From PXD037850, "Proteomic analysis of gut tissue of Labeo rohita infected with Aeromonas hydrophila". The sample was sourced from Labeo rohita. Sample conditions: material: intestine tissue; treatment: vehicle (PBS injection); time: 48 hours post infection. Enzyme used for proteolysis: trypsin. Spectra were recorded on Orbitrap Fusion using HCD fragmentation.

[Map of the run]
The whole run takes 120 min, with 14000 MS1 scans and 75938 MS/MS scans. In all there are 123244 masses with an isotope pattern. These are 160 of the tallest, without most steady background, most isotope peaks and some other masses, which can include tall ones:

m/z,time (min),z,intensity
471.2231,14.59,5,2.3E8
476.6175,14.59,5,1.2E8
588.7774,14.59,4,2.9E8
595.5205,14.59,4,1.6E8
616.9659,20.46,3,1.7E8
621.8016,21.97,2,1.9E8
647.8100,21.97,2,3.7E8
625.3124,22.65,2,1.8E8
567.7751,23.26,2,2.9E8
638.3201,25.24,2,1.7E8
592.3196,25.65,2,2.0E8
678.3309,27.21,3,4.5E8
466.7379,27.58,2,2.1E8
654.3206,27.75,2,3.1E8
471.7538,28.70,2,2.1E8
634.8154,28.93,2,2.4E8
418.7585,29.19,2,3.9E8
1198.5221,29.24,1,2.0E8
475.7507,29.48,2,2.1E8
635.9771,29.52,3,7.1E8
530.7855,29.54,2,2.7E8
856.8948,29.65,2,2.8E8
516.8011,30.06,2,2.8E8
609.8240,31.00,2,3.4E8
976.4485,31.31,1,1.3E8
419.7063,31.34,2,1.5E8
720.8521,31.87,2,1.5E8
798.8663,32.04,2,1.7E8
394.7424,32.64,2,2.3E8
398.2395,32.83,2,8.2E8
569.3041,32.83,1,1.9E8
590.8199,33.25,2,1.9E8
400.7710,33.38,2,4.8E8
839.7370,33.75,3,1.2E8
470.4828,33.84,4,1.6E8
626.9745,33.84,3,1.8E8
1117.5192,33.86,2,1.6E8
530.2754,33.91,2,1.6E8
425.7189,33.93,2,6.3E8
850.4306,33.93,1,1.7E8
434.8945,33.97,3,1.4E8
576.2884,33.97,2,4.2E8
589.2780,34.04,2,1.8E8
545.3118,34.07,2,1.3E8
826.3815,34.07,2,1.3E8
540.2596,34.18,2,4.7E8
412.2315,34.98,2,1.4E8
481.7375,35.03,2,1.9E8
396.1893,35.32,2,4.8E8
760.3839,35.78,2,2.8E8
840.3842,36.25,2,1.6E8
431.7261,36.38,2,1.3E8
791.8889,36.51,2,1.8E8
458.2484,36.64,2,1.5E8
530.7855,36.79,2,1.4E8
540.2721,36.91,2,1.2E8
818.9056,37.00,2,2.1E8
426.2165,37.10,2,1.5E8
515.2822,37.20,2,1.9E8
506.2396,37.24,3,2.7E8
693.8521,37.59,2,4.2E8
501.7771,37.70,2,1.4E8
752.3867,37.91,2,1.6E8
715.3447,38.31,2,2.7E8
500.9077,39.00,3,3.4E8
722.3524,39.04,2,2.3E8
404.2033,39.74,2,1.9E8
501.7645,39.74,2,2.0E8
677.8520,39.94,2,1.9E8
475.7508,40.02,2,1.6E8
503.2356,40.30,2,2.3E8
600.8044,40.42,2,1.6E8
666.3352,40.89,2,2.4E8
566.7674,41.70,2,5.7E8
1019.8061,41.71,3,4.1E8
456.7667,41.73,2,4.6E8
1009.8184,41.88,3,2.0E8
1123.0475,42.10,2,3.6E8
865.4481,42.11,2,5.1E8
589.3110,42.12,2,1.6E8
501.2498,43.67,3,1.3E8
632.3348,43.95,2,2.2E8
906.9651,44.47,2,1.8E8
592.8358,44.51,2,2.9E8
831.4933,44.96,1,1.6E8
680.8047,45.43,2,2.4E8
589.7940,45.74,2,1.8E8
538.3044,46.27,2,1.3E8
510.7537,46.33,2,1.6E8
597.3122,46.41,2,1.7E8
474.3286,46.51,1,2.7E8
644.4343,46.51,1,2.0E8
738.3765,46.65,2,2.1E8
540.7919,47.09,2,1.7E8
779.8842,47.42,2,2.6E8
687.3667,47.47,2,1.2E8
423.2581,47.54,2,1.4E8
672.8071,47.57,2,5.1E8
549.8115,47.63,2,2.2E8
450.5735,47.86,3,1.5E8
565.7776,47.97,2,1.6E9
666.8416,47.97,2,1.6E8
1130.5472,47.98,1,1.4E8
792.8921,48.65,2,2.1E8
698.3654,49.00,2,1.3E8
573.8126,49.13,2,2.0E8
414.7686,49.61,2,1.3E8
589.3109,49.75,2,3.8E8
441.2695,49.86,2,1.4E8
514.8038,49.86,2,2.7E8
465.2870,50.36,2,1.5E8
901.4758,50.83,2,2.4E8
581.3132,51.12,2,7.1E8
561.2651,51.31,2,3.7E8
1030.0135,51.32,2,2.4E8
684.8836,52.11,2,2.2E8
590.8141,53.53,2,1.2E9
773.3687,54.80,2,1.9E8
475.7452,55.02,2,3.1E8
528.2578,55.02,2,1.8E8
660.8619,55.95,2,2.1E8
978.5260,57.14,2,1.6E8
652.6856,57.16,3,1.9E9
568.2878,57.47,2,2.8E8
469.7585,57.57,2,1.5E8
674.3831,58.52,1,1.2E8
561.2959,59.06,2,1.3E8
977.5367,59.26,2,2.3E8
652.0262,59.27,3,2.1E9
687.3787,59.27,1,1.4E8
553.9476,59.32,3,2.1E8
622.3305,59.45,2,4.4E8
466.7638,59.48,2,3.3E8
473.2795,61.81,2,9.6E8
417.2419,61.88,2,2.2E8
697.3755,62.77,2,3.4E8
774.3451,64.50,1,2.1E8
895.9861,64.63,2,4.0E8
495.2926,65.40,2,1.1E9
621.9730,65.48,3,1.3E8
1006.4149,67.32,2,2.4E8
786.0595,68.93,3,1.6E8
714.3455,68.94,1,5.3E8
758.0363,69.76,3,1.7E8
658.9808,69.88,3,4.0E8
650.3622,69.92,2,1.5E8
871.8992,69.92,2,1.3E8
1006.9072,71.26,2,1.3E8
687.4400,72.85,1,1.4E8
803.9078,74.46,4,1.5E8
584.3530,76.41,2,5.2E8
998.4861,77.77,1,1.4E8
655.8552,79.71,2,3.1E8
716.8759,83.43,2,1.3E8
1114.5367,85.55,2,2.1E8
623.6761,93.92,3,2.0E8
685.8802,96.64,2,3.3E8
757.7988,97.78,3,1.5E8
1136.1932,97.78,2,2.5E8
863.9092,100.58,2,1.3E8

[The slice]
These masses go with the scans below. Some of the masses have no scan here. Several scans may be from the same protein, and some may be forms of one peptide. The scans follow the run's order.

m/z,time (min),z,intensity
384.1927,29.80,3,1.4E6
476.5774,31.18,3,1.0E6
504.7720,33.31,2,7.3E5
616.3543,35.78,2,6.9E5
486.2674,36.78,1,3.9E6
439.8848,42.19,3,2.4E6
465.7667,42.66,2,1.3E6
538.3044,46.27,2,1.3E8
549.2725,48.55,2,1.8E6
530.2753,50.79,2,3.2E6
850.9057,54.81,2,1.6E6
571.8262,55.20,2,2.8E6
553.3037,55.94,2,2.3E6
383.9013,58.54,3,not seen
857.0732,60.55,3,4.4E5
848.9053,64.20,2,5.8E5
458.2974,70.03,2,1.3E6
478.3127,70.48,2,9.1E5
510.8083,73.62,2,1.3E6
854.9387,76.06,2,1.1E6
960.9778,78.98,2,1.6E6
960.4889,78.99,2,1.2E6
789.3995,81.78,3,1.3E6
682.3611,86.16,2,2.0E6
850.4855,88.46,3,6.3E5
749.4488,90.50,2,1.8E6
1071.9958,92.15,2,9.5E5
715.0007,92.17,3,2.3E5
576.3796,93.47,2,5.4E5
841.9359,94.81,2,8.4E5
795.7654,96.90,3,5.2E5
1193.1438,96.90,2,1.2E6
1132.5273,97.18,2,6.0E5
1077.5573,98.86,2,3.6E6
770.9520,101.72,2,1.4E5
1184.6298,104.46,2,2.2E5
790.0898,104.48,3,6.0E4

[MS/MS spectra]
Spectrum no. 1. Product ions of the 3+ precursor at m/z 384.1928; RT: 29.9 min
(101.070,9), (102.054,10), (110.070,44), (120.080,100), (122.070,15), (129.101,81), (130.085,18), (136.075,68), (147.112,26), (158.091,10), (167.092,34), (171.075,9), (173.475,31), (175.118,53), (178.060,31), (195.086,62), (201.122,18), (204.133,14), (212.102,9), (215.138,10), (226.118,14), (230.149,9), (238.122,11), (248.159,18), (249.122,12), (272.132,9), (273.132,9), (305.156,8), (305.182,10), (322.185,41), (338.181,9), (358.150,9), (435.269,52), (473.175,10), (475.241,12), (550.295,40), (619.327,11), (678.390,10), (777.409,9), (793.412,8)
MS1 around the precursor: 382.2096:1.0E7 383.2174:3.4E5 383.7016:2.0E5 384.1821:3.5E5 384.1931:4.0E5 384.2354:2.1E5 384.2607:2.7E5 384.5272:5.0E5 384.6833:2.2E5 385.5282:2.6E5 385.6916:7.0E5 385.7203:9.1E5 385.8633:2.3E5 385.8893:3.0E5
Fragment assignments:
  175.12 y1 +R
  322.19 y2 +F
  435.27 y3 +L
  550.30 y4 +D
  678.39 y5 +K
  793.41 y6 +D
  195.09 b2 +GH
  358.15 b3 +Y
  473.18 b4 +D
  158.09 y1-NH3
  305.16 y2-NH3
  167.09 a2
  110.07 imm. H
  120.08 imm. F
  136.08 imm. Y
Assignment: GHYDKDLFR - 99%
From: Epiplakin-like protein (ROHU_003980, A0A498NQT4)

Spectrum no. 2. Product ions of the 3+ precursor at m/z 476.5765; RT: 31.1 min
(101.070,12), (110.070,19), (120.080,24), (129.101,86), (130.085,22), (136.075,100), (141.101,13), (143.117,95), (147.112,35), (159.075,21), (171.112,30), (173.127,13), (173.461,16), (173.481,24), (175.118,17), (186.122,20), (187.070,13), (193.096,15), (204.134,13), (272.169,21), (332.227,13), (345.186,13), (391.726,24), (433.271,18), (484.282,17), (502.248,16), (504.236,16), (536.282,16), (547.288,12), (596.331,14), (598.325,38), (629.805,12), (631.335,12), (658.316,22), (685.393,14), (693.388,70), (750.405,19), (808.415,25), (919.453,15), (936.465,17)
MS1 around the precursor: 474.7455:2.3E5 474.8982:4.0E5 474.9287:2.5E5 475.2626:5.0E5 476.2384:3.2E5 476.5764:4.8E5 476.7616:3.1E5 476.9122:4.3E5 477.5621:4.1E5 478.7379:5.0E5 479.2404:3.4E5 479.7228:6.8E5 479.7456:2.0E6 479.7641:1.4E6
Fragment assignments:
  147.11 y1 +K
  332.23 y3 +GK
  433.27 y4 +T
  596.33 y5 +Y
  693.39 y6 +P
  808.42 y7 +D
  936.47 y8 +Q
  171.11 b2 +AV
  129.10 y1-H2O
  130.09 y1-NH3
  919.45 y8-NH3
  143.12 a2
  159.08 internal TG
  186.12 internal GK
  101.07 imm. Q
  136.08 imm. Y
Assignment: AVTGYQDPYTGKK - 99%
From: Epiplakin-like protein (ROHU_003980, A0A498NQT4)

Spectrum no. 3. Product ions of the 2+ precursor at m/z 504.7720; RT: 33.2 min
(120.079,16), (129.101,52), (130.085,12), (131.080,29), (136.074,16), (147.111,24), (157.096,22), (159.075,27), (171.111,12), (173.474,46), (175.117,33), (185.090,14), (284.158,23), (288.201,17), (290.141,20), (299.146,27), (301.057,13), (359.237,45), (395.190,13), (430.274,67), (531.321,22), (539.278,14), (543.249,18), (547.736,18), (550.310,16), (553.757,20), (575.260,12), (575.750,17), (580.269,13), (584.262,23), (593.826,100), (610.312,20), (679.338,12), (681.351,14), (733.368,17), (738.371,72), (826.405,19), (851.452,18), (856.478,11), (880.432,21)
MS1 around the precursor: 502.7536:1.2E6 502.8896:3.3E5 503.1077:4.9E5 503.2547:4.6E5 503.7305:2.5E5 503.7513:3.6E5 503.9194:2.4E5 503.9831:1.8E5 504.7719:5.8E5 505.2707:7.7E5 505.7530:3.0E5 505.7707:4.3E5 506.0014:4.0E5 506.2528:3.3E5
Fragment assignments:
  147.11 y1 +K
  733.37 y7
  880.43 y8 +F
  129.10 y1-H2O
  130.09 y1-NH3
  120.08 imm. F
Assignment: KFSVDDAVK - 90%
From: Epiplakin-like protein (ROHU_003980, A0A498NQT4)

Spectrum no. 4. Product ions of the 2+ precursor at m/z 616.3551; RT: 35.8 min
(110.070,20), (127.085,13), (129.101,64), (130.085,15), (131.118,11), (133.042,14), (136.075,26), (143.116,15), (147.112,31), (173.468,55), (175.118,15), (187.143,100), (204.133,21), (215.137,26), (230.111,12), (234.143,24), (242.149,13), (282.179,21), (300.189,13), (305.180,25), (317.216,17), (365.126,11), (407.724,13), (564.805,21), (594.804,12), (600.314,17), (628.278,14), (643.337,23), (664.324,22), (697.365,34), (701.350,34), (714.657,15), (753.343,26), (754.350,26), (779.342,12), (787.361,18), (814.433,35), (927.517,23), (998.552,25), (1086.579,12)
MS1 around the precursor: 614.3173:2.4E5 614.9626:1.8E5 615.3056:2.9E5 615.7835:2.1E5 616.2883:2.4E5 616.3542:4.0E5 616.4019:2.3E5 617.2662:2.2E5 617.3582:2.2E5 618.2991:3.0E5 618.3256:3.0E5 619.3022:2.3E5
Fragment assignments:
  147.11 y1 +K
  234.14 y2 +S
  305.18 y3 +A
  701.35 b7
  814.43 b8 +L
  407.72 b8(2+)
  927.52 b9 +L
  998.55 b10 +A
  129.10 y1-H2O
  130.09 y1-NH3
Assignment: RGVTSAELLASK - 90%
From: Epiplakin-like protein (ROHU_003980, A0A498NQT4)

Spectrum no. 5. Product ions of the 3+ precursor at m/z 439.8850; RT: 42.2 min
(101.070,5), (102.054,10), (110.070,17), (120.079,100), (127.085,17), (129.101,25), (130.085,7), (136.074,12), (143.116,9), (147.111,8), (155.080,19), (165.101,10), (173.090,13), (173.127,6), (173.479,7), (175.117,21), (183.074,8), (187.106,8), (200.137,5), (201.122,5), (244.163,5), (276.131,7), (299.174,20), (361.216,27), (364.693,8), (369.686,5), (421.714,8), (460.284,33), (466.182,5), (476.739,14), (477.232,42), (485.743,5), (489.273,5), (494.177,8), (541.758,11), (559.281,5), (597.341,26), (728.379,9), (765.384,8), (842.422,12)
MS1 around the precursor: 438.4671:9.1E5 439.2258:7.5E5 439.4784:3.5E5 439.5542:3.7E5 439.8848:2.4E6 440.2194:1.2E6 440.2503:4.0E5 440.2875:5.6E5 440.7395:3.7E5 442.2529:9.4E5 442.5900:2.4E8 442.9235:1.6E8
Fragment assignments:
  175.12 y1 +R
  361.22 y3 +SV
  460.28 y4 +V
  597.34 y5 +H
  299.17 y5(2+)
  728.38 y6 +M
  364.69 y6(2+)
  842.42 y7 +N
  421.71 y7(2+)
  485.74 y8(2+) +Q
  559.28 y9(2+) +F
  476.74 y8-H2O(2+)
  477.23 y8-NH3(2+)
  183.07 b2-H2O
  102.05 a1
  173.09 a2
  187.11 internal VS
  276.13 internal FQ
  101.07 imm. Q
  110.07 imm. H
  120.08 imm. F
Assignment: EAFQNMHVSVR - 99%
From: Epiplakin-like protein (ROHU_003980, A0A498NQT4)

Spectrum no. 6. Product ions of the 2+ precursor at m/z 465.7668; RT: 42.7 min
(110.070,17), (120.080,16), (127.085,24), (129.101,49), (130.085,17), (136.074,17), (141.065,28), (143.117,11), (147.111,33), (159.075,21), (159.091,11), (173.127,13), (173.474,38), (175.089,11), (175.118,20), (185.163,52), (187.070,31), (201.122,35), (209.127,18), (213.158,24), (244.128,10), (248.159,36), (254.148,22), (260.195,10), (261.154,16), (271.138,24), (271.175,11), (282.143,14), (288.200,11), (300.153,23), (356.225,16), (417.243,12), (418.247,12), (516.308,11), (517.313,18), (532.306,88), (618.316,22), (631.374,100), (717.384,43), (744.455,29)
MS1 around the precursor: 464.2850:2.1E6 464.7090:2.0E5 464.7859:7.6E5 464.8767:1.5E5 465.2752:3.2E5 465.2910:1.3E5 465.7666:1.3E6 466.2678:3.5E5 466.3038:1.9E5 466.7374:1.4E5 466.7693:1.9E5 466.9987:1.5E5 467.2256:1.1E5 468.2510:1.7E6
Fragment assignments:
  147.11 y1 +K
  248.16 y2 +T
  532.31 y5 +GNI
  631.37 y6 +V
  744.46 y7 +I
  187.07 b2 +AD
  300.15 b3 +I
  129.10 y1-H2O
  130.09 y1-NH3
  282.14 b3-H2O
  159.08 a2
  271.14 internal VGN
Assignment: ADIVGNITK - 99%
From: Transient receptor potential cation channel subfamily V member 4 (ROHU_017518, A0A498NG89)

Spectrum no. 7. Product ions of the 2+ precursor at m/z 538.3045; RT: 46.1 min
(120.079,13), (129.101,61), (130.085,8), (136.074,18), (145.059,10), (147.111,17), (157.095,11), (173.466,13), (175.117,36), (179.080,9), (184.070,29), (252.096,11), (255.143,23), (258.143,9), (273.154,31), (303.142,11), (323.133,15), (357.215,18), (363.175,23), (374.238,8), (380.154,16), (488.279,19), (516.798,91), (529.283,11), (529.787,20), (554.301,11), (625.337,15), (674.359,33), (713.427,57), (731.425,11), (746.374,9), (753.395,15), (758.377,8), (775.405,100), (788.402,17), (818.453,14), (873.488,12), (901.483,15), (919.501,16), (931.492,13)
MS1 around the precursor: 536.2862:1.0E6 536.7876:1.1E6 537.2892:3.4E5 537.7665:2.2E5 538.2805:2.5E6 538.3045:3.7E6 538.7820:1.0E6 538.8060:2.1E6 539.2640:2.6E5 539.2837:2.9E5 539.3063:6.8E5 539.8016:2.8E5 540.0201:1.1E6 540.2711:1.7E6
Fragment assignments:
  147.11 y1 +K
  731.43 y7
  818.45 y8 +S
  919.50 y9 +T
  157.10 b2 +GV
  258.14 b3 +T
  130.09 y1-NH3
  901.48 y9-H2O
  129.10 a2
  529.79 precursor-NH3(2+)
Assignment: GVTSAELLASK - 90%
From: Epiplakin-like protein (ROHU_003980, A0A498NQT4)

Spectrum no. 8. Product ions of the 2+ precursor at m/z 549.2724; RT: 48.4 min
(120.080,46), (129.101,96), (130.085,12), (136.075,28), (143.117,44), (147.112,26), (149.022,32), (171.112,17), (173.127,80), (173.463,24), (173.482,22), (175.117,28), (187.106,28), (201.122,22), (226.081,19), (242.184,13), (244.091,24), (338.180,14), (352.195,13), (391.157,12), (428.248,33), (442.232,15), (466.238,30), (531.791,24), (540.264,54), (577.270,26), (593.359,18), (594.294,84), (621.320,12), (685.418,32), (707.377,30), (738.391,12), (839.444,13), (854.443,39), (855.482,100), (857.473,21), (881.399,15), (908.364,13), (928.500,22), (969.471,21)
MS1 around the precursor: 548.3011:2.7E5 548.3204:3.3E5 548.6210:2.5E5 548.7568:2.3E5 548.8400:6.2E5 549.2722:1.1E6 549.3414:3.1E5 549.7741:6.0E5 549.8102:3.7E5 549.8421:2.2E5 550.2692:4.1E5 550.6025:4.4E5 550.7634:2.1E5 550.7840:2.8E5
Fragment assignments:
  175.12 y1 +R
  338.18 y2 +Y
  466.24 y3 +Q
  594.29 y4 +Q
  707.38 y5 +I
  854.44 y6 +F
  969.47 y7 +D
  244.09 b2 +QD
  391.16 b3 +F
  577.27 y4-NH3
  226.08 b2-H2O
  540.26 precursor-H2O(2+)
  120.08 imm. F
  136.08 imm. Y
Assignment: QDFIQQYR - 99%
From: Epiplakin-like protein (ROHU_003980, A0A498NQT4)

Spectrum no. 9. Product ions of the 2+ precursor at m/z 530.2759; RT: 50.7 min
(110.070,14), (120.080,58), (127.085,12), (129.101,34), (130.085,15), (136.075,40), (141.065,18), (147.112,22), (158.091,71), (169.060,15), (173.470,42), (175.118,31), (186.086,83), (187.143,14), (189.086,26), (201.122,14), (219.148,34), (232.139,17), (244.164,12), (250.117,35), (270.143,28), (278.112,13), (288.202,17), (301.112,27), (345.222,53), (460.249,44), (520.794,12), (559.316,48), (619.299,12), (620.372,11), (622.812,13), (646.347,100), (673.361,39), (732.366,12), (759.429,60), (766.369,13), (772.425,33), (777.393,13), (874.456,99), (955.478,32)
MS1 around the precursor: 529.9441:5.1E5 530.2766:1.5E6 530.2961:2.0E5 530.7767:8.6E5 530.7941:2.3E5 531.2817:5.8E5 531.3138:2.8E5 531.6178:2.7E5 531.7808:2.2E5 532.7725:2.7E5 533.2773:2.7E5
Fragment assignments:
  175.12 y1 +R
  288.20 y2 +L
  345.22 y3 +G
  460.25 y4 +D
  559.32 y5 +V
  646.35 y6 +S
  759.43 y7 +L
  874.46 y8 +D
  186.09 b2 +NA
  301.11 b3 +D
  169.06 b2-NH3
  158.09 a2
  201.12 internal LS
Assignment: NADLSVDGLR - 99%
From: Epiplakin-like protein (ROHU_003980, A0A498NQT4)

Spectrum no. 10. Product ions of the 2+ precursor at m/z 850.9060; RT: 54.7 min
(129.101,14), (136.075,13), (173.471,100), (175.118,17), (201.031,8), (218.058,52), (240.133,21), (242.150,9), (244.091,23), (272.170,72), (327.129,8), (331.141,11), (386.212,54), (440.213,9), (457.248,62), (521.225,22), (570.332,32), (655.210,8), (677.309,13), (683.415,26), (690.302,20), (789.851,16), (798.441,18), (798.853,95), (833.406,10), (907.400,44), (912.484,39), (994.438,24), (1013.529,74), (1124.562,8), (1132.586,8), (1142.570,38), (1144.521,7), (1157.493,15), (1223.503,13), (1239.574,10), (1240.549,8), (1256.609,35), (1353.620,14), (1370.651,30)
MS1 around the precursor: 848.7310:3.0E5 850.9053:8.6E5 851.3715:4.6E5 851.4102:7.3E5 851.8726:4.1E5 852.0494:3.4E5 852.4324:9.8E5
Fragment assignments:
  175.12 y1 +R
  272.17 y2 +P
  386.21 y3 +N
  457.25 y4 +A
  570.33 y5 +L
  683.42 y6 +L
  798.44 y7 +D
  912.48 y8 +N
  1013.53 y9 +T
  1142.57 y10 +E
  1256.61 y11 +N
  1370.65 y12 +N
  218.06 b2 +GC(cam)
  331.14 b3 +L
  1124.56 y10-H2O
  1353.62 y12-NH3
  244.09 internal NE
Assignment: GC(cam)LNNETNDLLANPR - 99%
From: Epiplakin-like protein (ROHU_003980, A0A498NQT4)

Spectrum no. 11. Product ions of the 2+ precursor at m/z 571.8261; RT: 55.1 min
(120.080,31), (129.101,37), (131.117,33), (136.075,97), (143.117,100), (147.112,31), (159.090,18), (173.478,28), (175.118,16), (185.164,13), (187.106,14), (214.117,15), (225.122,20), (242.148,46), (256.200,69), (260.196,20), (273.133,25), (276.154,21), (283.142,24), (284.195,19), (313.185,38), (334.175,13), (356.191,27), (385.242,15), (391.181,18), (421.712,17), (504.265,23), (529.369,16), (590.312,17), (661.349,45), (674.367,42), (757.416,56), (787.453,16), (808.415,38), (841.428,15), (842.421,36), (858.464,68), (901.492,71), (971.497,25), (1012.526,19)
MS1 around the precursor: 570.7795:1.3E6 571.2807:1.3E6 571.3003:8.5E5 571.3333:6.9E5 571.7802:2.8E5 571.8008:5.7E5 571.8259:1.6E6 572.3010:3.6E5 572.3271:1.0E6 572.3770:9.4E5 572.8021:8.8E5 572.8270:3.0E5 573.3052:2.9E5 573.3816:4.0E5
Fragment assignments:
  147.11 y1 +K
  276.15 y2 +E
  391.18 y3 +D
  504.27 y4 +I
  674.37 y6 +GI
  787.45 y7 +L
  901.49 y8 +N
  242.15 b2 +LQ
  356.19 b3 +N
  129.10 y1-H2O
  1012.53 y9-NH3
  225.12 b2-NH3
  284.20 internal LGI
Assignment: LQNLGIIDEK - 99%
From: Epiplakin-like protein (ROHU_003980, A0A498NQT4)

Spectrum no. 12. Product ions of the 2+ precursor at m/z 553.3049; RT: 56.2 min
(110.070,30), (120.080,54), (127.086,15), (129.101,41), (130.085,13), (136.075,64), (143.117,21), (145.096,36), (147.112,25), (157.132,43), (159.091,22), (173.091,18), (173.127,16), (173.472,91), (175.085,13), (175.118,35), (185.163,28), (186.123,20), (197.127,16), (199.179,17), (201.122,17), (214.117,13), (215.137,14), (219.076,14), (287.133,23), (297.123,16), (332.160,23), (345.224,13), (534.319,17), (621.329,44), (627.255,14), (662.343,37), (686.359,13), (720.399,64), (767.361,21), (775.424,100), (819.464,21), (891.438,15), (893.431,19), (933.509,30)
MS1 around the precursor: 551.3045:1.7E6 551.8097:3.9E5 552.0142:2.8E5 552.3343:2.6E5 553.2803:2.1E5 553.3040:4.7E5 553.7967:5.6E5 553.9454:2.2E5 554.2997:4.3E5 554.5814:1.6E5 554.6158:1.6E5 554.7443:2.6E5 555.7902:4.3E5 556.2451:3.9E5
Fragment assignments:
  175.12 y1 +R
  345.22 y3 +GI
  621.33 y5 +FE
  720.40 y6 +V
  819.46 y7 +V
  933.51 y8 +N
  173.09 b2 +TA
  287.13 b3 +N
  145.10 a2
  120.08 imm. F
Assignment: TANVVFEGIR - 99%
From: Epiplakin-like protein (ROHU_003980, A0A498NQT4)

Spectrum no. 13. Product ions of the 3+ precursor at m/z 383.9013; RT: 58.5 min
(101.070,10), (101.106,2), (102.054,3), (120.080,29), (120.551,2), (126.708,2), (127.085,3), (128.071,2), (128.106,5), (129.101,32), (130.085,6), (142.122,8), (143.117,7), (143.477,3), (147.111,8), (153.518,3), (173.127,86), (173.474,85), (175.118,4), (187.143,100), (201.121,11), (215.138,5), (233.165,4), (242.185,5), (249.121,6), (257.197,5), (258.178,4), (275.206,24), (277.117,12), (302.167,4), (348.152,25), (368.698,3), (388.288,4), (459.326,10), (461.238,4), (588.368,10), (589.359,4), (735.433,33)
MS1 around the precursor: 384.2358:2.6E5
Fragment assignments:
  147.11 y1 +K
  275.21 y2 +K
  388.29 y3 +I
  459.33 y4 +A
  588.37 y5 +E
  735.43 y6 +F
  215.14 b2 +TI
  302.17 b3 +S
  129.10 y1-H2O
  130.09 y1-NH3
  257.20 y2-H2O
  258.18 y2-NH3
  187.14 a2
  173.13 internal IS-CO
  201.12 internal IS
  242.19 internal IK
  249.12 internal FE-CO
  277.12 internal FE
  348.15 internal FEA
  461.24 internal IFEA
  101.11 imm. K
  102.05 imm. E
  120.08 imm. F
Assignment: TISIFEAIKK - 99%
From: Epiplakin-like protein (ROHU_003980, A0A498NQT4)

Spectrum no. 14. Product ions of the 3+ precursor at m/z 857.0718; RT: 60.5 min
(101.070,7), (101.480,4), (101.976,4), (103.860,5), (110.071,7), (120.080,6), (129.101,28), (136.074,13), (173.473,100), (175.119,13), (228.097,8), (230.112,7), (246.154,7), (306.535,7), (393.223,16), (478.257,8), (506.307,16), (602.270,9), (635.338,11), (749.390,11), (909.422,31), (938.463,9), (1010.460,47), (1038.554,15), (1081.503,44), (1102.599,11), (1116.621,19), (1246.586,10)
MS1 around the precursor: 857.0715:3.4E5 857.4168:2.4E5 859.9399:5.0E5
Fragment assignments:
  175.12 y1 +R
  246.15 y2 +A
  393.22 y3 +F
  506.31 y4 +L
  635.34 y5 +E
  749.39 y6 +N
  909.42 y7 +C(cam)
  1010.46 y8 +T
  1081.50 y9 +A
  1246.59 b11
  101.07 imm. Q
  120.08 imm. F
Assignment: IKEMIDTGTEQNQATC(cam)NELFAR - 90%
From: UDP-glucuronosyltransferase 2C1-like isoform X1 (ROHU_035372, A0A498LL83)

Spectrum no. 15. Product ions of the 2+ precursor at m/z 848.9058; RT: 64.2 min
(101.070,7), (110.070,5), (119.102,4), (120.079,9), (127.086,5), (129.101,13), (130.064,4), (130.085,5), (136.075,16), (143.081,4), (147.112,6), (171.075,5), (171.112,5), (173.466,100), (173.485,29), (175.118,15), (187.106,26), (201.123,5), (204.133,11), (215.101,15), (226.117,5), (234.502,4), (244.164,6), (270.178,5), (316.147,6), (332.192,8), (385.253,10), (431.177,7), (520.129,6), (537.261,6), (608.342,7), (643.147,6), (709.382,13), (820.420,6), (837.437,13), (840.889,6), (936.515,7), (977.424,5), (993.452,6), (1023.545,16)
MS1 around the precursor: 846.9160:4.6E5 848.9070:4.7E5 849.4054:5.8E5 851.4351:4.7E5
Fragment assignments:
  147.11 y1 +K
  204.13 y2 +G
  332.19 y3 +Q
  608.34 y5 +YL
  709.38 y6 +T
  837.44 y7 +Q
  936.52 y8 +V
  1023.55 y9 +S
  215.10 b2 +DV
  316.15 b3 +T
  431.18 b4 +D
  129.10 y1-H2O
  130.09 y1-NH3
  820.42 y7-NH3
  187.11 a2
  101.07 imm. Q
  136.08 imm. Y
Assignment: DVTDNESVQTYLQGK - 99%
From: Epiplakin-like protein (ROHU_003980, A0A498NQT4)

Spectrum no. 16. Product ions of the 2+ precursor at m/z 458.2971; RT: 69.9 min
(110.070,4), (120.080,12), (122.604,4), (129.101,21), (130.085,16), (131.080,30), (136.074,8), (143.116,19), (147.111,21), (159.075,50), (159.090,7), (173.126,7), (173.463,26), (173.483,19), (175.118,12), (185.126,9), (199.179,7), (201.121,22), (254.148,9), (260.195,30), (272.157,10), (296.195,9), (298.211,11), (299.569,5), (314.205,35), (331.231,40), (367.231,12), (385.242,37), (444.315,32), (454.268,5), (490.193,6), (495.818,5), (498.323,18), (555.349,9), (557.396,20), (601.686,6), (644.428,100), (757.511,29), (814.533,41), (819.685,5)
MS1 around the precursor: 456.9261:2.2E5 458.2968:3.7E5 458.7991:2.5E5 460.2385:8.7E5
Fragment assignments:
  147.11 y1 +K
  260.20 y2 +L
  331.23 y3 +A
  444.32 y4 +L
  557.40 y5 +L
  644.43 y6 +S
  757.51 y7 +L
  814.53 y8 +G
  159.08 b2 +TG
  272.16 b3 +L
  129.10 y1-H2O
  130.09 y1-NH3
  314.21 y3-NH3
  254.15 b3-H2O
  131.08 a2
  173.13 internal LS-CO
  185.13 internal LA
  201.12 internal LS
  298.21 internal LLA
  385.24 internal SLLA
Assignment: TGLSLLALK - 99%
From: a variant or close relative of Epiplakin-like protein (ROHU_003980, A0A498NQT4)

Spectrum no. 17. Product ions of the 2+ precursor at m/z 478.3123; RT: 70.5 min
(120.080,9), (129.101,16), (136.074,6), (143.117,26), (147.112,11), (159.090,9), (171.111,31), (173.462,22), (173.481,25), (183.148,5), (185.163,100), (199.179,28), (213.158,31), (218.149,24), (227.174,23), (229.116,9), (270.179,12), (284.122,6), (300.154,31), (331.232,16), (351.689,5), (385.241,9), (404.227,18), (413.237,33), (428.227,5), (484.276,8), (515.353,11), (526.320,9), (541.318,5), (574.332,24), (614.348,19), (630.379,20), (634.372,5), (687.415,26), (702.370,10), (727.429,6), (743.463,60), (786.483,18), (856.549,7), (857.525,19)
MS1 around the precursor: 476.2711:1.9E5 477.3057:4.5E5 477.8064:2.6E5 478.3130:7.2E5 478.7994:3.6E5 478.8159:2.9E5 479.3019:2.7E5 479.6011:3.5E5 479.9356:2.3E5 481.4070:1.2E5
Fragment assignments:
  147.11 y1 +K
  218.15 y2 +A
  331.23 y3 +I
  515.35 y5 +AL
  630.38 y6 +D
  743.46 y7 +L
  856.55 y8 +I
  213.16 b2 +VI
  129.10 y1-H2O
  185.16 a2
  300.15 internal LDA
  413.24 internal ILDA
Assignment: VILDALIAK - 99%
From: UDP-glucuronosyltransferase 2C1-like isoform X1 (ROHU_035372, A0A498LL83)
Looks chimeric with: VAVLGIWAK, 2+, precursor 478.80. Ions: b2 171.11, b3 270.18, y3 404.23, y5 574.33, y6 687.42, y7 786.48, y8 857.53

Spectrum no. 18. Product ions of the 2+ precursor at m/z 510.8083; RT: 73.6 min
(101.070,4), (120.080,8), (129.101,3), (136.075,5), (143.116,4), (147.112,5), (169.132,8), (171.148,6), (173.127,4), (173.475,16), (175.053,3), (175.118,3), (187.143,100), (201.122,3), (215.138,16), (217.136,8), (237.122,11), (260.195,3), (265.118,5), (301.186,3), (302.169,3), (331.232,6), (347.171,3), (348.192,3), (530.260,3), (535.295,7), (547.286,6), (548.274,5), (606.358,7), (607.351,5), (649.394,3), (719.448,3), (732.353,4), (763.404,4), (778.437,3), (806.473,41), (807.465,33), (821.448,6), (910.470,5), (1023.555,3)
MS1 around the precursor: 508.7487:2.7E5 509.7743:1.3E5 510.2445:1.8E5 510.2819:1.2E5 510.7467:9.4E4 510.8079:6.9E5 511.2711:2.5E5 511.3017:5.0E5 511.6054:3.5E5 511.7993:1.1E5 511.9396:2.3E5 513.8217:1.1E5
Fragment assignments:
  147.11 y1 +K
  260.20 y2 +L
  331.23 y3 +A
  606.36 y5 +FQ
  719.45 y6 +L
  806.47 y7 +S
  215.14 b2 +TI
  302.17 b3 +S
  129.10 y1-H2O
  187.14 a2
  173.13 internal IS-CO
  201.12 internal IS
  347.17 internal FQA
  348.19 internal SLF
  101.07 imm. Q
  120.08 imm. F
Assignment: TISLFQALK - 99%
From: Epiplakin-like protein (ROHU_003980, A0A498NQT4)
Looks chimeric with: IMTYLFDLPHGPK, 3+, precursor 511.27. Ions: y3 301.19, y5 535.30, y7 763.40, y8 910.47, y9 1023.56

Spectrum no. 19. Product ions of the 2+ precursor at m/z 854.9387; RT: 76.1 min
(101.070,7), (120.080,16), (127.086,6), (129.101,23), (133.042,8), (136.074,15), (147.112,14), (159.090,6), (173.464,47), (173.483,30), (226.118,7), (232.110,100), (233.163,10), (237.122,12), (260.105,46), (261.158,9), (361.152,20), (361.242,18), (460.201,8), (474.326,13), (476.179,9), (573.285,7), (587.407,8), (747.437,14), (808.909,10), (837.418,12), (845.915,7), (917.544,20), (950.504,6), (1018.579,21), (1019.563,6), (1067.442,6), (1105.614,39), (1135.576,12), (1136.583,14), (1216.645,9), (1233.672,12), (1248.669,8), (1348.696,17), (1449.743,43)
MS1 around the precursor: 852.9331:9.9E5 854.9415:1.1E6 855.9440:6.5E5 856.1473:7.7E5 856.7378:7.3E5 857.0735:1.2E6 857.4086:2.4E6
Fragment assignments:
  147.11 y1 +K
  361.24 y3 +TI
  474.33 y4 +L
  587.41 y5 +L
  747.44 y6 +C(cam)
  917.54 y8 +GL
  1018.58 y9 +T
  1105.61 y10 +S
  1233.67 y11 +Q
  1348.70 y12 +D
  1449.74 y13 +T
  260.11 b2 +C(cam)V
  361.15 b3 +T
  476.18 b4 +D
  129.10 y1-H2O
  1216.65 y11-NH3
  133.04 a1
  232.11 a2
  845.92 precursor-H2O(2+)
  101.07 imm. Q
Assignment: C(cam)VTDQSTGLC(cam)LLTIK - 99%
From: Epiplakin-like protein (ROHU_003980, A0A498NQT4)

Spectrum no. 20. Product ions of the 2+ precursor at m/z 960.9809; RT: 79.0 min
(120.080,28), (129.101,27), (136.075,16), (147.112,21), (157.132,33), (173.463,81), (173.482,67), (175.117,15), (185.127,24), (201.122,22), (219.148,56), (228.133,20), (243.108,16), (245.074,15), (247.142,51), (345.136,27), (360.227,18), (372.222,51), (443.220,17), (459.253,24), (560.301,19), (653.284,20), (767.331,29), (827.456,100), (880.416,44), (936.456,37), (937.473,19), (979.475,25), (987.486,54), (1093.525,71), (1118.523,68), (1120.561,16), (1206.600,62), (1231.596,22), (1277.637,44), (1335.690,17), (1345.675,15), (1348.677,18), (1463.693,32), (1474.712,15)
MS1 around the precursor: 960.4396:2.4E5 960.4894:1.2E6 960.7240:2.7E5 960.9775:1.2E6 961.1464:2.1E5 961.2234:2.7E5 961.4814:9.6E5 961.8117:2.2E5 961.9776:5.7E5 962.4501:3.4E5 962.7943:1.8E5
Fragment assignments:
  147.11 y1 +K
  372.22 y4 +PGA
  459.25 y5 +S
  560.30 y6 +T
  827.46 y9 +PGL
  987.49 y10 +C(cam)
  1118.52 y11 +M
  1231.60 y12 +I
  247.14 b2 +FV
  360.23 b3 +L
  129.10 y1-H2O
  201.12 y2-NH3
  219.15 a2
  120.08 imm. F
Assignment: FVLSGAN(deam)IMC(cam)PGLTSPGAK - 95%
From: Malignant T-cell-amplified sequence (H4Q32_020882, A0ABQ8M3S8)

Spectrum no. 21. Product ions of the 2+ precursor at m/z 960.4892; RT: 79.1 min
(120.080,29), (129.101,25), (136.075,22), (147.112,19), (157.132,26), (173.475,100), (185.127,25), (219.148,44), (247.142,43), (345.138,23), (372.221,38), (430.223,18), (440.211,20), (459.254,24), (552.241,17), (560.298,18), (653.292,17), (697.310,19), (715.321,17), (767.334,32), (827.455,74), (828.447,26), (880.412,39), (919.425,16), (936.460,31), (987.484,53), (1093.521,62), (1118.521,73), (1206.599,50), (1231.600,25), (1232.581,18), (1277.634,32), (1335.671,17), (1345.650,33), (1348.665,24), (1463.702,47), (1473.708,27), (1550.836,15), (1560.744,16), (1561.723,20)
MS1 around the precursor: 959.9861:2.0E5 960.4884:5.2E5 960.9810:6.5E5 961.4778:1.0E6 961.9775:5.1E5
Against scan 20, the neutral mass is about 0.98 Da lighter. Shared peaks include that scan's y1, y4, y5, y6, y9, y10, y11 and y12.
Fragment assignments:
  147.11 y1 +K
  372.22 y4 +PGA
  459.25 y5 +S
  560.30 y6 +T
  827.46 y9 +PGL
  987.48 y10 +C(cam)
  1118.52 y11 +M
  1231.60 y12 +I
  1345.65 y13 +N
  1473.71 y15 +GA
  1560.74 y16 +S
  247.14 b2 +FV
  1093.52 b10
  129.10 y1-H2O
  219.15 a2
  120.08 imm. F
Assignment: FVLSGANIMC(cam)PGLTSPGAK - 99%
From: Malignant T-cell-amplified sequence (H4Q32_020882, A0ABQ8M3S8)

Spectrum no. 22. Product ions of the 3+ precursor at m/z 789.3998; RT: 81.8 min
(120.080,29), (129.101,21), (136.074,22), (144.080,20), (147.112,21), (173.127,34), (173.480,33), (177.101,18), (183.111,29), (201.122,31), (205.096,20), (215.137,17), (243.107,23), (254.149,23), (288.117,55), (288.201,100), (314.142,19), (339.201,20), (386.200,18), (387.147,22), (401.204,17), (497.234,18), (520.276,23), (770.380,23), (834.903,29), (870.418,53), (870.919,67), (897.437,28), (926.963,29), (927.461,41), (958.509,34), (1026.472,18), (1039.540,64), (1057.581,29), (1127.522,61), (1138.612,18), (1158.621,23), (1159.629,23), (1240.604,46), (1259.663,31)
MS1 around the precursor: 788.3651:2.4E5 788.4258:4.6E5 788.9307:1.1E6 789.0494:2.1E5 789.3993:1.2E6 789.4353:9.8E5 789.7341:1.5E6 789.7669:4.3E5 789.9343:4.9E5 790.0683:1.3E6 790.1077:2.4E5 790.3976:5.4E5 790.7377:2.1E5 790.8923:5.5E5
Fragment assignments:
  288.20 y2 +LR
  897.44 y7
  1026.47 y8 +E
  1127.52 y9 +T
  1240.60 y10 +I
  770.38 y13(2+) +ADI
  834.90 y14(2+) +E
  870.42 y15(2+) +A
  926.96 y16(2+) +L
  201.12 b2 +VT
  386.20 b4 +AN
  183.11 b2-H2O
  254.15 b3-H2O
  497.23 b5-NH3
  173.13 a2
  215.14 internal IT
  243.11 internal NQ
  314.14 internal ANQ
  387.15 internal AEAD
  870.92 y15(2+) M+1
  927.46 y16(2+) M+1
Assignment: VTANQLAEADIITEHDLEDLR - 99%
From: Epiplakin-like protein (ROHU_003980, A0A498NQT4)

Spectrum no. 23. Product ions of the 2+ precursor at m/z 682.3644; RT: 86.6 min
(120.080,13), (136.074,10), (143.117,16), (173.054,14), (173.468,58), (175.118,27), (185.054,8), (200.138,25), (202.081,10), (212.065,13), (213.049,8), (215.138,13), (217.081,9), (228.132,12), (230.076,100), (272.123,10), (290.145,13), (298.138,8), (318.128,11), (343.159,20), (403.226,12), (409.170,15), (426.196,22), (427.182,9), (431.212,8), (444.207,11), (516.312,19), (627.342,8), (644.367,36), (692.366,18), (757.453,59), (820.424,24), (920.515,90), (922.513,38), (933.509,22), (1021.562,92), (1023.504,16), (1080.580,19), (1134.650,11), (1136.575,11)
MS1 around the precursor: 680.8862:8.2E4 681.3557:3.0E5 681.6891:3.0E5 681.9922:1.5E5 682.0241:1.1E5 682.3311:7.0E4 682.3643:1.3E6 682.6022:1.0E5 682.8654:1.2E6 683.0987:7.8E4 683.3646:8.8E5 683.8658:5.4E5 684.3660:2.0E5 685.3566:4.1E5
Fragment assignments:
  175.12 y1 +R
  290.15 y2 +D
  403.23 y3 +L
  516.31 y4 +L
  644.37 y5 +Q
  757.45 y6 +L
  920.52 y7 +Y
  1021.56 y8 +T
  1134.65 y9 +L
  230.08 b2 +DN
  343.16 b3 +L
  444.21 b4 +T
  627.34 y5-NH3
  212.07 b2-H2O
  213.05 b2-NH3
  426.20 b4-H2O
  427.18 b4-NH3
  202.08 a2
  200.14 internal NL-CO
  215.14 internal LT
  228.13 internal NL
  136.07 imm. Y
Assignment: DNLTYLQLLDR - 99%
From: Epiplakin-like protein (ROHU_003980, A0A498NQT4)

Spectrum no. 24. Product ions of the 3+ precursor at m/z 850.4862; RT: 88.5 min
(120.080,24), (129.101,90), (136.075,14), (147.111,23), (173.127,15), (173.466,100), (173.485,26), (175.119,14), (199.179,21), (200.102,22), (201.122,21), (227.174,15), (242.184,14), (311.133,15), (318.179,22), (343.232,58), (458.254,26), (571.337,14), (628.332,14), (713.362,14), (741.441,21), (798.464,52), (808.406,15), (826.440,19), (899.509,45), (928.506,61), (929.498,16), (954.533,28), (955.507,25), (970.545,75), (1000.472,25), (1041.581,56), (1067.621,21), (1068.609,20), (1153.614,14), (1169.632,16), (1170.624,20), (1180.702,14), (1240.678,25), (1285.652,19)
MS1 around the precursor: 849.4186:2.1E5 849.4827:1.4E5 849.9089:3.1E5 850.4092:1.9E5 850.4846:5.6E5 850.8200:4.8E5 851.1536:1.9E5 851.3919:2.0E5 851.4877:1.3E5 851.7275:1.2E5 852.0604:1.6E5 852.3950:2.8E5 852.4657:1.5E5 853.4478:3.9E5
Fragment assignments:
  147.11 y1 +K
  343.23 y3 +PV
  458.25 y4 +D
  571.34 y5 +I
  741.44 y7 +GI
  798.46 y8 +G
  899.51 y9 +T
  970.55 y10 +A
  1041.58 y11 +A
  1169.63 y12 +Q
  1240.68 y13 +A
  227.17 b2 +LL
  954.53 b9
  1067.62 b10 +L
  1180.70 b11 +L
  129.10 y1-H2O
  1153.61 y23-NH3(2+)
  199.18 a2
  200.10 internal AQ
  242.18 internal LK
Assignment: LLKPGTC(cam)LALLEAQAATGGIIDPVK - 99%
From: Epiplakin-like protein (ROHU_003980, A0A498NQT4)

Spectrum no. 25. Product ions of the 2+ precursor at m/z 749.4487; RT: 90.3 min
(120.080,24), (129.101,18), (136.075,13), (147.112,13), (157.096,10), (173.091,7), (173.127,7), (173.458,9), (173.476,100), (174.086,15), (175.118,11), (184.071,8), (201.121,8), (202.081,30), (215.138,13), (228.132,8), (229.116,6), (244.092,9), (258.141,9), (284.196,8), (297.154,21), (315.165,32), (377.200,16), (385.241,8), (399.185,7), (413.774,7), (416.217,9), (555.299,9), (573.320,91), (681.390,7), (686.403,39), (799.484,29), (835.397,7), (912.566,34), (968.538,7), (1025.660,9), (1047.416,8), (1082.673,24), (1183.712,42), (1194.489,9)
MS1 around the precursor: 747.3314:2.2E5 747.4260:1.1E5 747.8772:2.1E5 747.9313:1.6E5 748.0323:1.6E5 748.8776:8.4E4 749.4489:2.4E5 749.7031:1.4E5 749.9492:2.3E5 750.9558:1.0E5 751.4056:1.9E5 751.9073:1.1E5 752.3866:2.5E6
Fragment assignments:
  147.11 y1 +K
  377.20 y3 +TE
  573.32 y5 +PV
  686.40 y6 +L
  799.48 y7 +L
  912.57 y8 +L
  1025.66 y9 +L
  1082.67 y10 +G
  1183.71 y11 +T
  202.08 b2 +NS
  315.17 b3 +I
  129.10 y1-H2O
  258.14 y2-H2O
  184.07 b2-H2O
  297.15 b3-H2O
  399.19 b4-NH3
  681.39 b7-H2O
  174.09 a2
  173.13 internal SI-CO
  201.12 internal SI
  215.14 internal IT
  284.20 internal GLL
  385.24 internal ITGL
Assignment: NSITGLLLLPVTEK - 99%
From: Epiplakin-like protein (ROHU_003980, A0A498NQT4)

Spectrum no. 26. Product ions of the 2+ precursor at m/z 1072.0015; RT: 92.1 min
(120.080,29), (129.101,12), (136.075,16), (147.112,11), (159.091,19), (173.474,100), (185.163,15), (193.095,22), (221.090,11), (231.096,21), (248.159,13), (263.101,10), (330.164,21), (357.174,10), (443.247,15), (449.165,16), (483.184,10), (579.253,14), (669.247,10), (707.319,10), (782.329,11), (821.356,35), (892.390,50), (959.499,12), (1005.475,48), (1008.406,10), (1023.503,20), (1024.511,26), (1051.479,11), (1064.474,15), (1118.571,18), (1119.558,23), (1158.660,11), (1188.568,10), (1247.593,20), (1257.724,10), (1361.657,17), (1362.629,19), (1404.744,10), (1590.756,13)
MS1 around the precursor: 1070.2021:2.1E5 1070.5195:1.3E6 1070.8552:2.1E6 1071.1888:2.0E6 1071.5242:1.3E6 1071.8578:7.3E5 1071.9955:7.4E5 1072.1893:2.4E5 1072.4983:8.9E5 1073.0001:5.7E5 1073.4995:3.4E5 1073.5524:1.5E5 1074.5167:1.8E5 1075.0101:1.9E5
Fragment assignments:
  147.11 y1 +K
  248.16 y2 +T
  579.25 y5 +TDD
  707.32 y6 +Q
  821.36 y7 +N
  892.39 y8 +A
  1005.48 y9 +L
  1118.57 y10 +I
  1247.59 y11 +E
  1361.66 y12 +N
  221.09 b2 +GY
  483.18 b4 +FD
  669.25 b6 +AD
  782.33 b7 +L
  129.10 y1-H2O
  193.10 a2
  263.10 internal FD
  357.17 internal LNE
  449.17 internal FDAD
  120.08 imm. F
  136.08 imm. Y
Assignment: GYFDADLNEILANQTDDTK - 90%
From: Epiplakin-like protein (ROHU_003980, A0A498NQT4)

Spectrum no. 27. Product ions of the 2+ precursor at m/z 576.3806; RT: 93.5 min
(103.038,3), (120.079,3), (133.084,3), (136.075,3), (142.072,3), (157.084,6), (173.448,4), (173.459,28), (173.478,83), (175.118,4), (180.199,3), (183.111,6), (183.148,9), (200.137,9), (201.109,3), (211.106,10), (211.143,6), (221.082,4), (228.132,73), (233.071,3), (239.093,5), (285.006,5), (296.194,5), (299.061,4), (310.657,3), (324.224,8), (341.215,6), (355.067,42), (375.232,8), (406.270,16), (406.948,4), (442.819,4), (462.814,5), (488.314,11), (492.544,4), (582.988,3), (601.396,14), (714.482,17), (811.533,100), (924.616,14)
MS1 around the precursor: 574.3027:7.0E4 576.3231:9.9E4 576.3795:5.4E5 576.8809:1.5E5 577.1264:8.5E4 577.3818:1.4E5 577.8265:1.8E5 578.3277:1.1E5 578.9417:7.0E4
Fragment assignments:
  175.12 y1 +R
  375.23 y3 +SL
  488.31 y4 +L
  601.40 y5 +I
  714.48 y6 +L
  811.53 y7 +P
  406.27 y7(2+)
  924.62 y8 +L
  462.81 y8(2+)
  228.13 b2 +LN
  341.22 b3 +L
  211.11 b2-NH3
  200.14 a2
  183.15 internal LP-CO
  211.14 internal LP
  324.22 internal LPL
Assignment: LNLPLILSLR - 99%
From: UDP-glucuronosyltransferase 2C1-like isoform X1 (ROHU_035372, A0A498LL83)

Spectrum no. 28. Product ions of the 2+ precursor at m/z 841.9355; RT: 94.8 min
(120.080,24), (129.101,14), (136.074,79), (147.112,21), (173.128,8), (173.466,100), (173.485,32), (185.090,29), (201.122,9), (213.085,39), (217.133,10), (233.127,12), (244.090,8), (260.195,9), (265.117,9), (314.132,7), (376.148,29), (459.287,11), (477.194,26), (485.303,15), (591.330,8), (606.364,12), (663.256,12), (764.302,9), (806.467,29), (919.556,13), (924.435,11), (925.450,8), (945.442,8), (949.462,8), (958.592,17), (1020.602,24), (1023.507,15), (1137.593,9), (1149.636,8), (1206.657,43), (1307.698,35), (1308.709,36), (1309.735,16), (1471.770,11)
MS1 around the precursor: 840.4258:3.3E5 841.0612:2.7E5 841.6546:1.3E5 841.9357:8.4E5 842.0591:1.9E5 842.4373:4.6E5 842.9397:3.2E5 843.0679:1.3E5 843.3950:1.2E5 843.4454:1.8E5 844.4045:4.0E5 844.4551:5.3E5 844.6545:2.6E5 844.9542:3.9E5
Relative to scan 18, this peptide measures about 662.25 Da heavier. The peaks in common include that scan's y1, y2, y5 and y7.
Fragment assignments:
  147.11 y1 +K
  260.20 y2 +L
  459.29 y4 +QA
  606.36 y5 +F
  806.47 y7 +SL
  919.56 y8 +I
  1020.60 y9 +T
  1149.64 y10 +E
  1206.66 y11 +G
  1307.70 y12 +T
  213.09 b2 +DP
  376.15 b3 +Y
  477.19 b4 +T
  663.26 b6 +GE
  764.30 b7 +T
  129.10 y1-H2O
  185.09 a2
  173.13 internal IS-CO
  201.12 internal IS
  265.12 internal YT
  120.08 imm. F
  136.07 imm. Y
  1308.71 y12 M+1
Assignment: DPYTGETISLFQALK - 99%
From: Epiplakin-like protein (ROHU_003980, A0A498NQT4)

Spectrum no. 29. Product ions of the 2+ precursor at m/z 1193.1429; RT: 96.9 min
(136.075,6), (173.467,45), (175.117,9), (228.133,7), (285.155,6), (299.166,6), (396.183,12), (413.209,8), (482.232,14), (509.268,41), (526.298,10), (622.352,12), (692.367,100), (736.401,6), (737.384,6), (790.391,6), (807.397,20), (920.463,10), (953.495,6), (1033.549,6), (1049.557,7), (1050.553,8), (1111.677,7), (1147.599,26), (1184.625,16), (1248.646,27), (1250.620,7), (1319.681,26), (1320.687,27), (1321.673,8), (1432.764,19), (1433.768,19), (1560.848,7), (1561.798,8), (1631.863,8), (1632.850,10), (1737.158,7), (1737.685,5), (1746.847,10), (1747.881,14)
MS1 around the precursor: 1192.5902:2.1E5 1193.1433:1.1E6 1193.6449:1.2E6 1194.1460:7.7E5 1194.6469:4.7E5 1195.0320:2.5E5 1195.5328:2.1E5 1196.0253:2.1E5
Fragment assignments:
  175.12 y1 +R
  482.23 y4 +GSY
  692.37 y6 +PI
  807.40 y7 +D
  920.46 y8 +I
  1033.55 y9 +I
  1147.60 y11 +GG
  1248.65 y12 +T
  1319.68 y13 +A
  1432.76 y14 +L
  1631.86 y16 +AQ
  299.17 b3 +QGL
  413.21 b4 +N
  526.30 b5 +L
  953.50 b9
  396.18 b4-NH3
  509.27 b5-NH3
  622.35 b6-NH3
  736.40 b7-H2O
  737.38 b7-NH3
  1049.56 b10-NH3
  1184.63 precursor-NH3(2+)
  228.13 internal LN
  285.16 internal GLN
  136.08 imm. Y
  1050.55 b10-NH3 M+1
  1320.69 y13 M+1
  1433.77 y14 M+1
Assignment: QGLNLLDAQLATGGIIDPIGSYR - 99%
From: Epiplakin-like protein (ROHU_003980, A0A498NQT4)

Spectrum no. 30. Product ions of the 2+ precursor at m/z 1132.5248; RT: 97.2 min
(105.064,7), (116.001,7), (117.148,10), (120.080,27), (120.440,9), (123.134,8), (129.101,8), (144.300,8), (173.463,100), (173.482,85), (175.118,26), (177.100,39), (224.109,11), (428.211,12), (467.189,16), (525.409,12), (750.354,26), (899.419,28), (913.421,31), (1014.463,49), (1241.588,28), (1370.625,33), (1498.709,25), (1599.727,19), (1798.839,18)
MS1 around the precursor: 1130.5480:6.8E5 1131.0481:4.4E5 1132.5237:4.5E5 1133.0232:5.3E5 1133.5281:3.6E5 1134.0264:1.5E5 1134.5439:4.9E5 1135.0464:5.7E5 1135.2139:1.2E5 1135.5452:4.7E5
Fragment assignments:
  175.12 y1 +R
  750.35 y6
  913.42 y7 +Y
  1014.46 y8 +T
  1241.59 y10 +NL
  1370.63 y11 +E
  1498.71 y12 +Q
  1599.73 y13 +T
  899.42 y15(2+) +PT
  467.19 b4
  177.10 a2
  428.21 internal PTTQ
  120.08 imm. F
Assignment: GFFDPTTQENLTYMEMLAR - 99%
From: Epiplakin-like protein (ROHU_003980, A0A498NQT4)

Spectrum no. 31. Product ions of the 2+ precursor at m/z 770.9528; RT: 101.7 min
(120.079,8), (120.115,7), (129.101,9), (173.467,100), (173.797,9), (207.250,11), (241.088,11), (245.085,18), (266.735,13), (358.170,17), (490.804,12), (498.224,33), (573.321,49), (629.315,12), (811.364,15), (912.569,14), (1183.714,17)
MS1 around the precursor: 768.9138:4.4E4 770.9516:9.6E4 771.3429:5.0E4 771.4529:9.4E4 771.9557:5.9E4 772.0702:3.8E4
Fragment assignments:
  573.32 y5
  912.57 y8 +LLL
  1183.71 y11 +TGL
  245.09 b2 +(carb)-NS
  358.17 b3 +I
  629.32 b6 +TGL
  129.10 y1-H2O
  498.22 b5-H2O
Assignment: (carb)-NSITGLLLLPVTEK - 40%; or another sequence or form - 60%
From: Epiplakin-like protein (ROHU_003980, A0A498NQT4), if the peptide is right

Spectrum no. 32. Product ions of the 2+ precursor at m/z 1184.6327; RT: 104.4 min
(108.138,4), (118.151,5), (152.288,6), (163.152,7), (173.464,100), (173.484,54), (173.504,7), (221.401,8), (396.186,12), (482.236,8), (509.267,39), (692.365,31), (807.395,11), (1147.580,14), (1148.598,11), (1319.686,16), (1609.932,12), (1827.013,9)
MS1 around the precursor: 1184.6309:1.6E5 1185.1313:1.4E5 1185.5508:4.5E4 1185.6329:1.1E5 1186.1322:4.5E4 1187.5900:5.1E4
Against scan 29, the neutral mass is about 17.02 Da lighter. Recurring here: that scan's y4, y6, y7 and y13. Moved by the same mass: that scan's b4 to 396.19, b5 to 509.27.
Fragment assignments:
  482.24 y4
  692.37 y6 +PI
  807.40 y7 +D
  1319.69 y13
  396.19 b4
  509.27 b5 +L
Assignment: (pyro)-QGLNLLDAQLATGGIIDPIGSYR - 90%
From: Epiplakin-like protein (ROHU_003980, A0A498NQT4)

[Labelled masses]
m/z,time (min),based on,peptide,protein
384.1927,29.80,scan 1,GHYDKDLFR,Epiplakin-like protein (A0A498NQT4)
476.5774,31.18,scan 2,AVTGYQDPYTGKK,Epiplakin-like protein (A0A498NQT4)
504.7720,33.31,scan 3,KFSVDDAVK,Epiplakin-like protein (A0A498NQT4)
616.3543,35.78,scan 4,RGVTSAELLASK,Epiplakin-like protein (A0A498NQT4)
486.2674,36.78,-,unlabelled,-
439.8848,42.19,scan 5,EAFQNMHVSVR,Epiplakin-like protein (A0A498NQT4)
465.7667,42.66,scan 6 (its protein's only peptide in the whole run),ADIVGNITK,Transient receptor potential cation channel subfamily V member 4 (A0A498NG89) (rests on one peptide)
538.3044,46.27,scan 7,GVTSAELLASK,Epiplakin-like protein (A0A498NQT4)
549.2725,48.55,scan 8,QDFIQQYR,Epiplakin-like protein (A0A498NQT4)
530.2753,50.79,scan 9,NADLSVDGLR,Epiplakin-like protein (A0A498NQT4)
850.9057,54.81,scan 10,GC(cam)LNNETNDLLANPR,Epiplakin-like protein (A0A498NQT4)
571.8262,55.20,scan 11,LQNLGIIDEK,Epiplakin-like protein (A0A498NQT4)
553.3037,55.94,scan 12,TANVVFEGIR,Epiplakin-like protein (A0A498NQT4)
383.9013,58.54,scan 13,TISIFEAIKK,Epiplakin-like protein (A0A498NQT4)
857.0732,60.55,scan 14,IKEMIDTGTEQNQATC(cam)NELFAR,UDP-glucuronosyltransferase 2C1-like isoform X1 (A0A498LL83)
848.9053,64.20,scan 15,DVTDNESVQTYLQGK,Epiplakin-like protein (A0A498NQT4)
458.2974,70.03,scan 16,TGLSLLALK,a variant or close relative of Epiplakin-like protein (A0A498NQT4)
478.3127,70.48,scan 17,VILDALIAK,UDP-glucuronosyltransferase 2C1-like isoform X1 (A0A498LL83)
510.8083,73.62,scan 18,TISLFQALK,Epiplakin-like protein (A0A498NQT4)
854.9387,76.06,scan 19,C(cam)VTDQSTGLC(cam)LLTIK,Epiplakin-like protein (A0A498NQT4)
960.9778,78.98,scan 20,FVLSGAN(deam)IMC(cam)PGLTSPGAK,Malignant T-cell-amplified sequence (A0ABQ8M3S8)
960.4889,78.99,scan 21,FVLSGANIMC(cam)PGLTSPGAK,Malignant T-cell-amplified sequence (A0ABQ8M3S8)
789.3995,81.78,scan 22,VTANQLAEADIITEHDLEDLR,Epiplakin-like protein (A0A498NQT4)
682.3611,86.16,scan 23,DNLTYLQLLDR,Epiplakin-like protein (A0A498NQT4)
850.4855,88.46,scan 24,LLKPGTC(cam)LALLEAQAATGGIIDPVK,Epiplakin-like protein (A0A498NQT4)
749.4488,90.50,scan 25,NSITGLLLLPVTEK,Epiplakin-like protein (A0A498NQT4)
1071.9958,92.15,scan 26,GYFDADLNEILANQTDDTK,Epiplakin-like protein (A0A498NQT4)
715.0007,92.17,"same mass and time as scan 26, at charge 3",GYFDADLNEILANQTDDTK,Epiplakin-like protein (A0A498NQT4)
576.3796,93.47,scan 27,LNLPLILSLR,UDP-glucuronosyltransferase 2C1-like isoform X1 (A0A498LL83)
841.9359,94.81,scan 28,DPYTGETISLFQALK,Epiplakin-like protein (A0A498NQT4)
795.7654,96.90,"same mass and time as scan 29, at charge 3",QGLNLLDAQLATGGIIDPIGSYR,Epiplakin-like protein (A0A498NQT4)
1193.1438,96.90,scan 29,QGLNLLDAQLATGGIIDPIGSYR,Epiplakin-like protein (A0A498NQT4)
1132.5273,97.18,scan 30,GFFDPTTQENLTYMEMLAR,Epiplakin-like protein (A0A498NQT4)
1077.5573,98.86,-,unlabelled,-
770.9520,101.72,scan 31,(carb)-NSITGLLLLPVTEK (only a guess),"Epiplakin-like protein (A0A498NQT4), if the peptide is right"
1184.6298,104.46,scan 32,(pyro)-QGLNLLDAQLATGGIIDPIGSYR,Epiplakin-like protein (A0A498NQT4)
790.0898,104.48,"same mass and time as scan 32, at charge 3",(pyro)-QGLNLLDAQLATGGIIDPIGSYR,Epiplakin-like protein (A0A498NQT4)

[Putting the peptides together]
- Scans 1, 2, 3, 4, 5, 7, 8, 9, 10, 11, 12, 13, 15, 16, 18, 19, 22, 23, 24, 25, 26, 28, 29, 30 and 32: 24 peptides of Epiplakin-like protein (ROHU_003980, A0A498NQT4) or of its close relatives. Scan 31 may belong here too.
- Scans 14, 17 and 27: 3 peptides of UDP-glucuronosyltransferase 2C1-like isoform X1 (ROHU_035372, A0A498LL83). These scans cover residues 166-175, 303-311 and 375-396 of its 935 residues.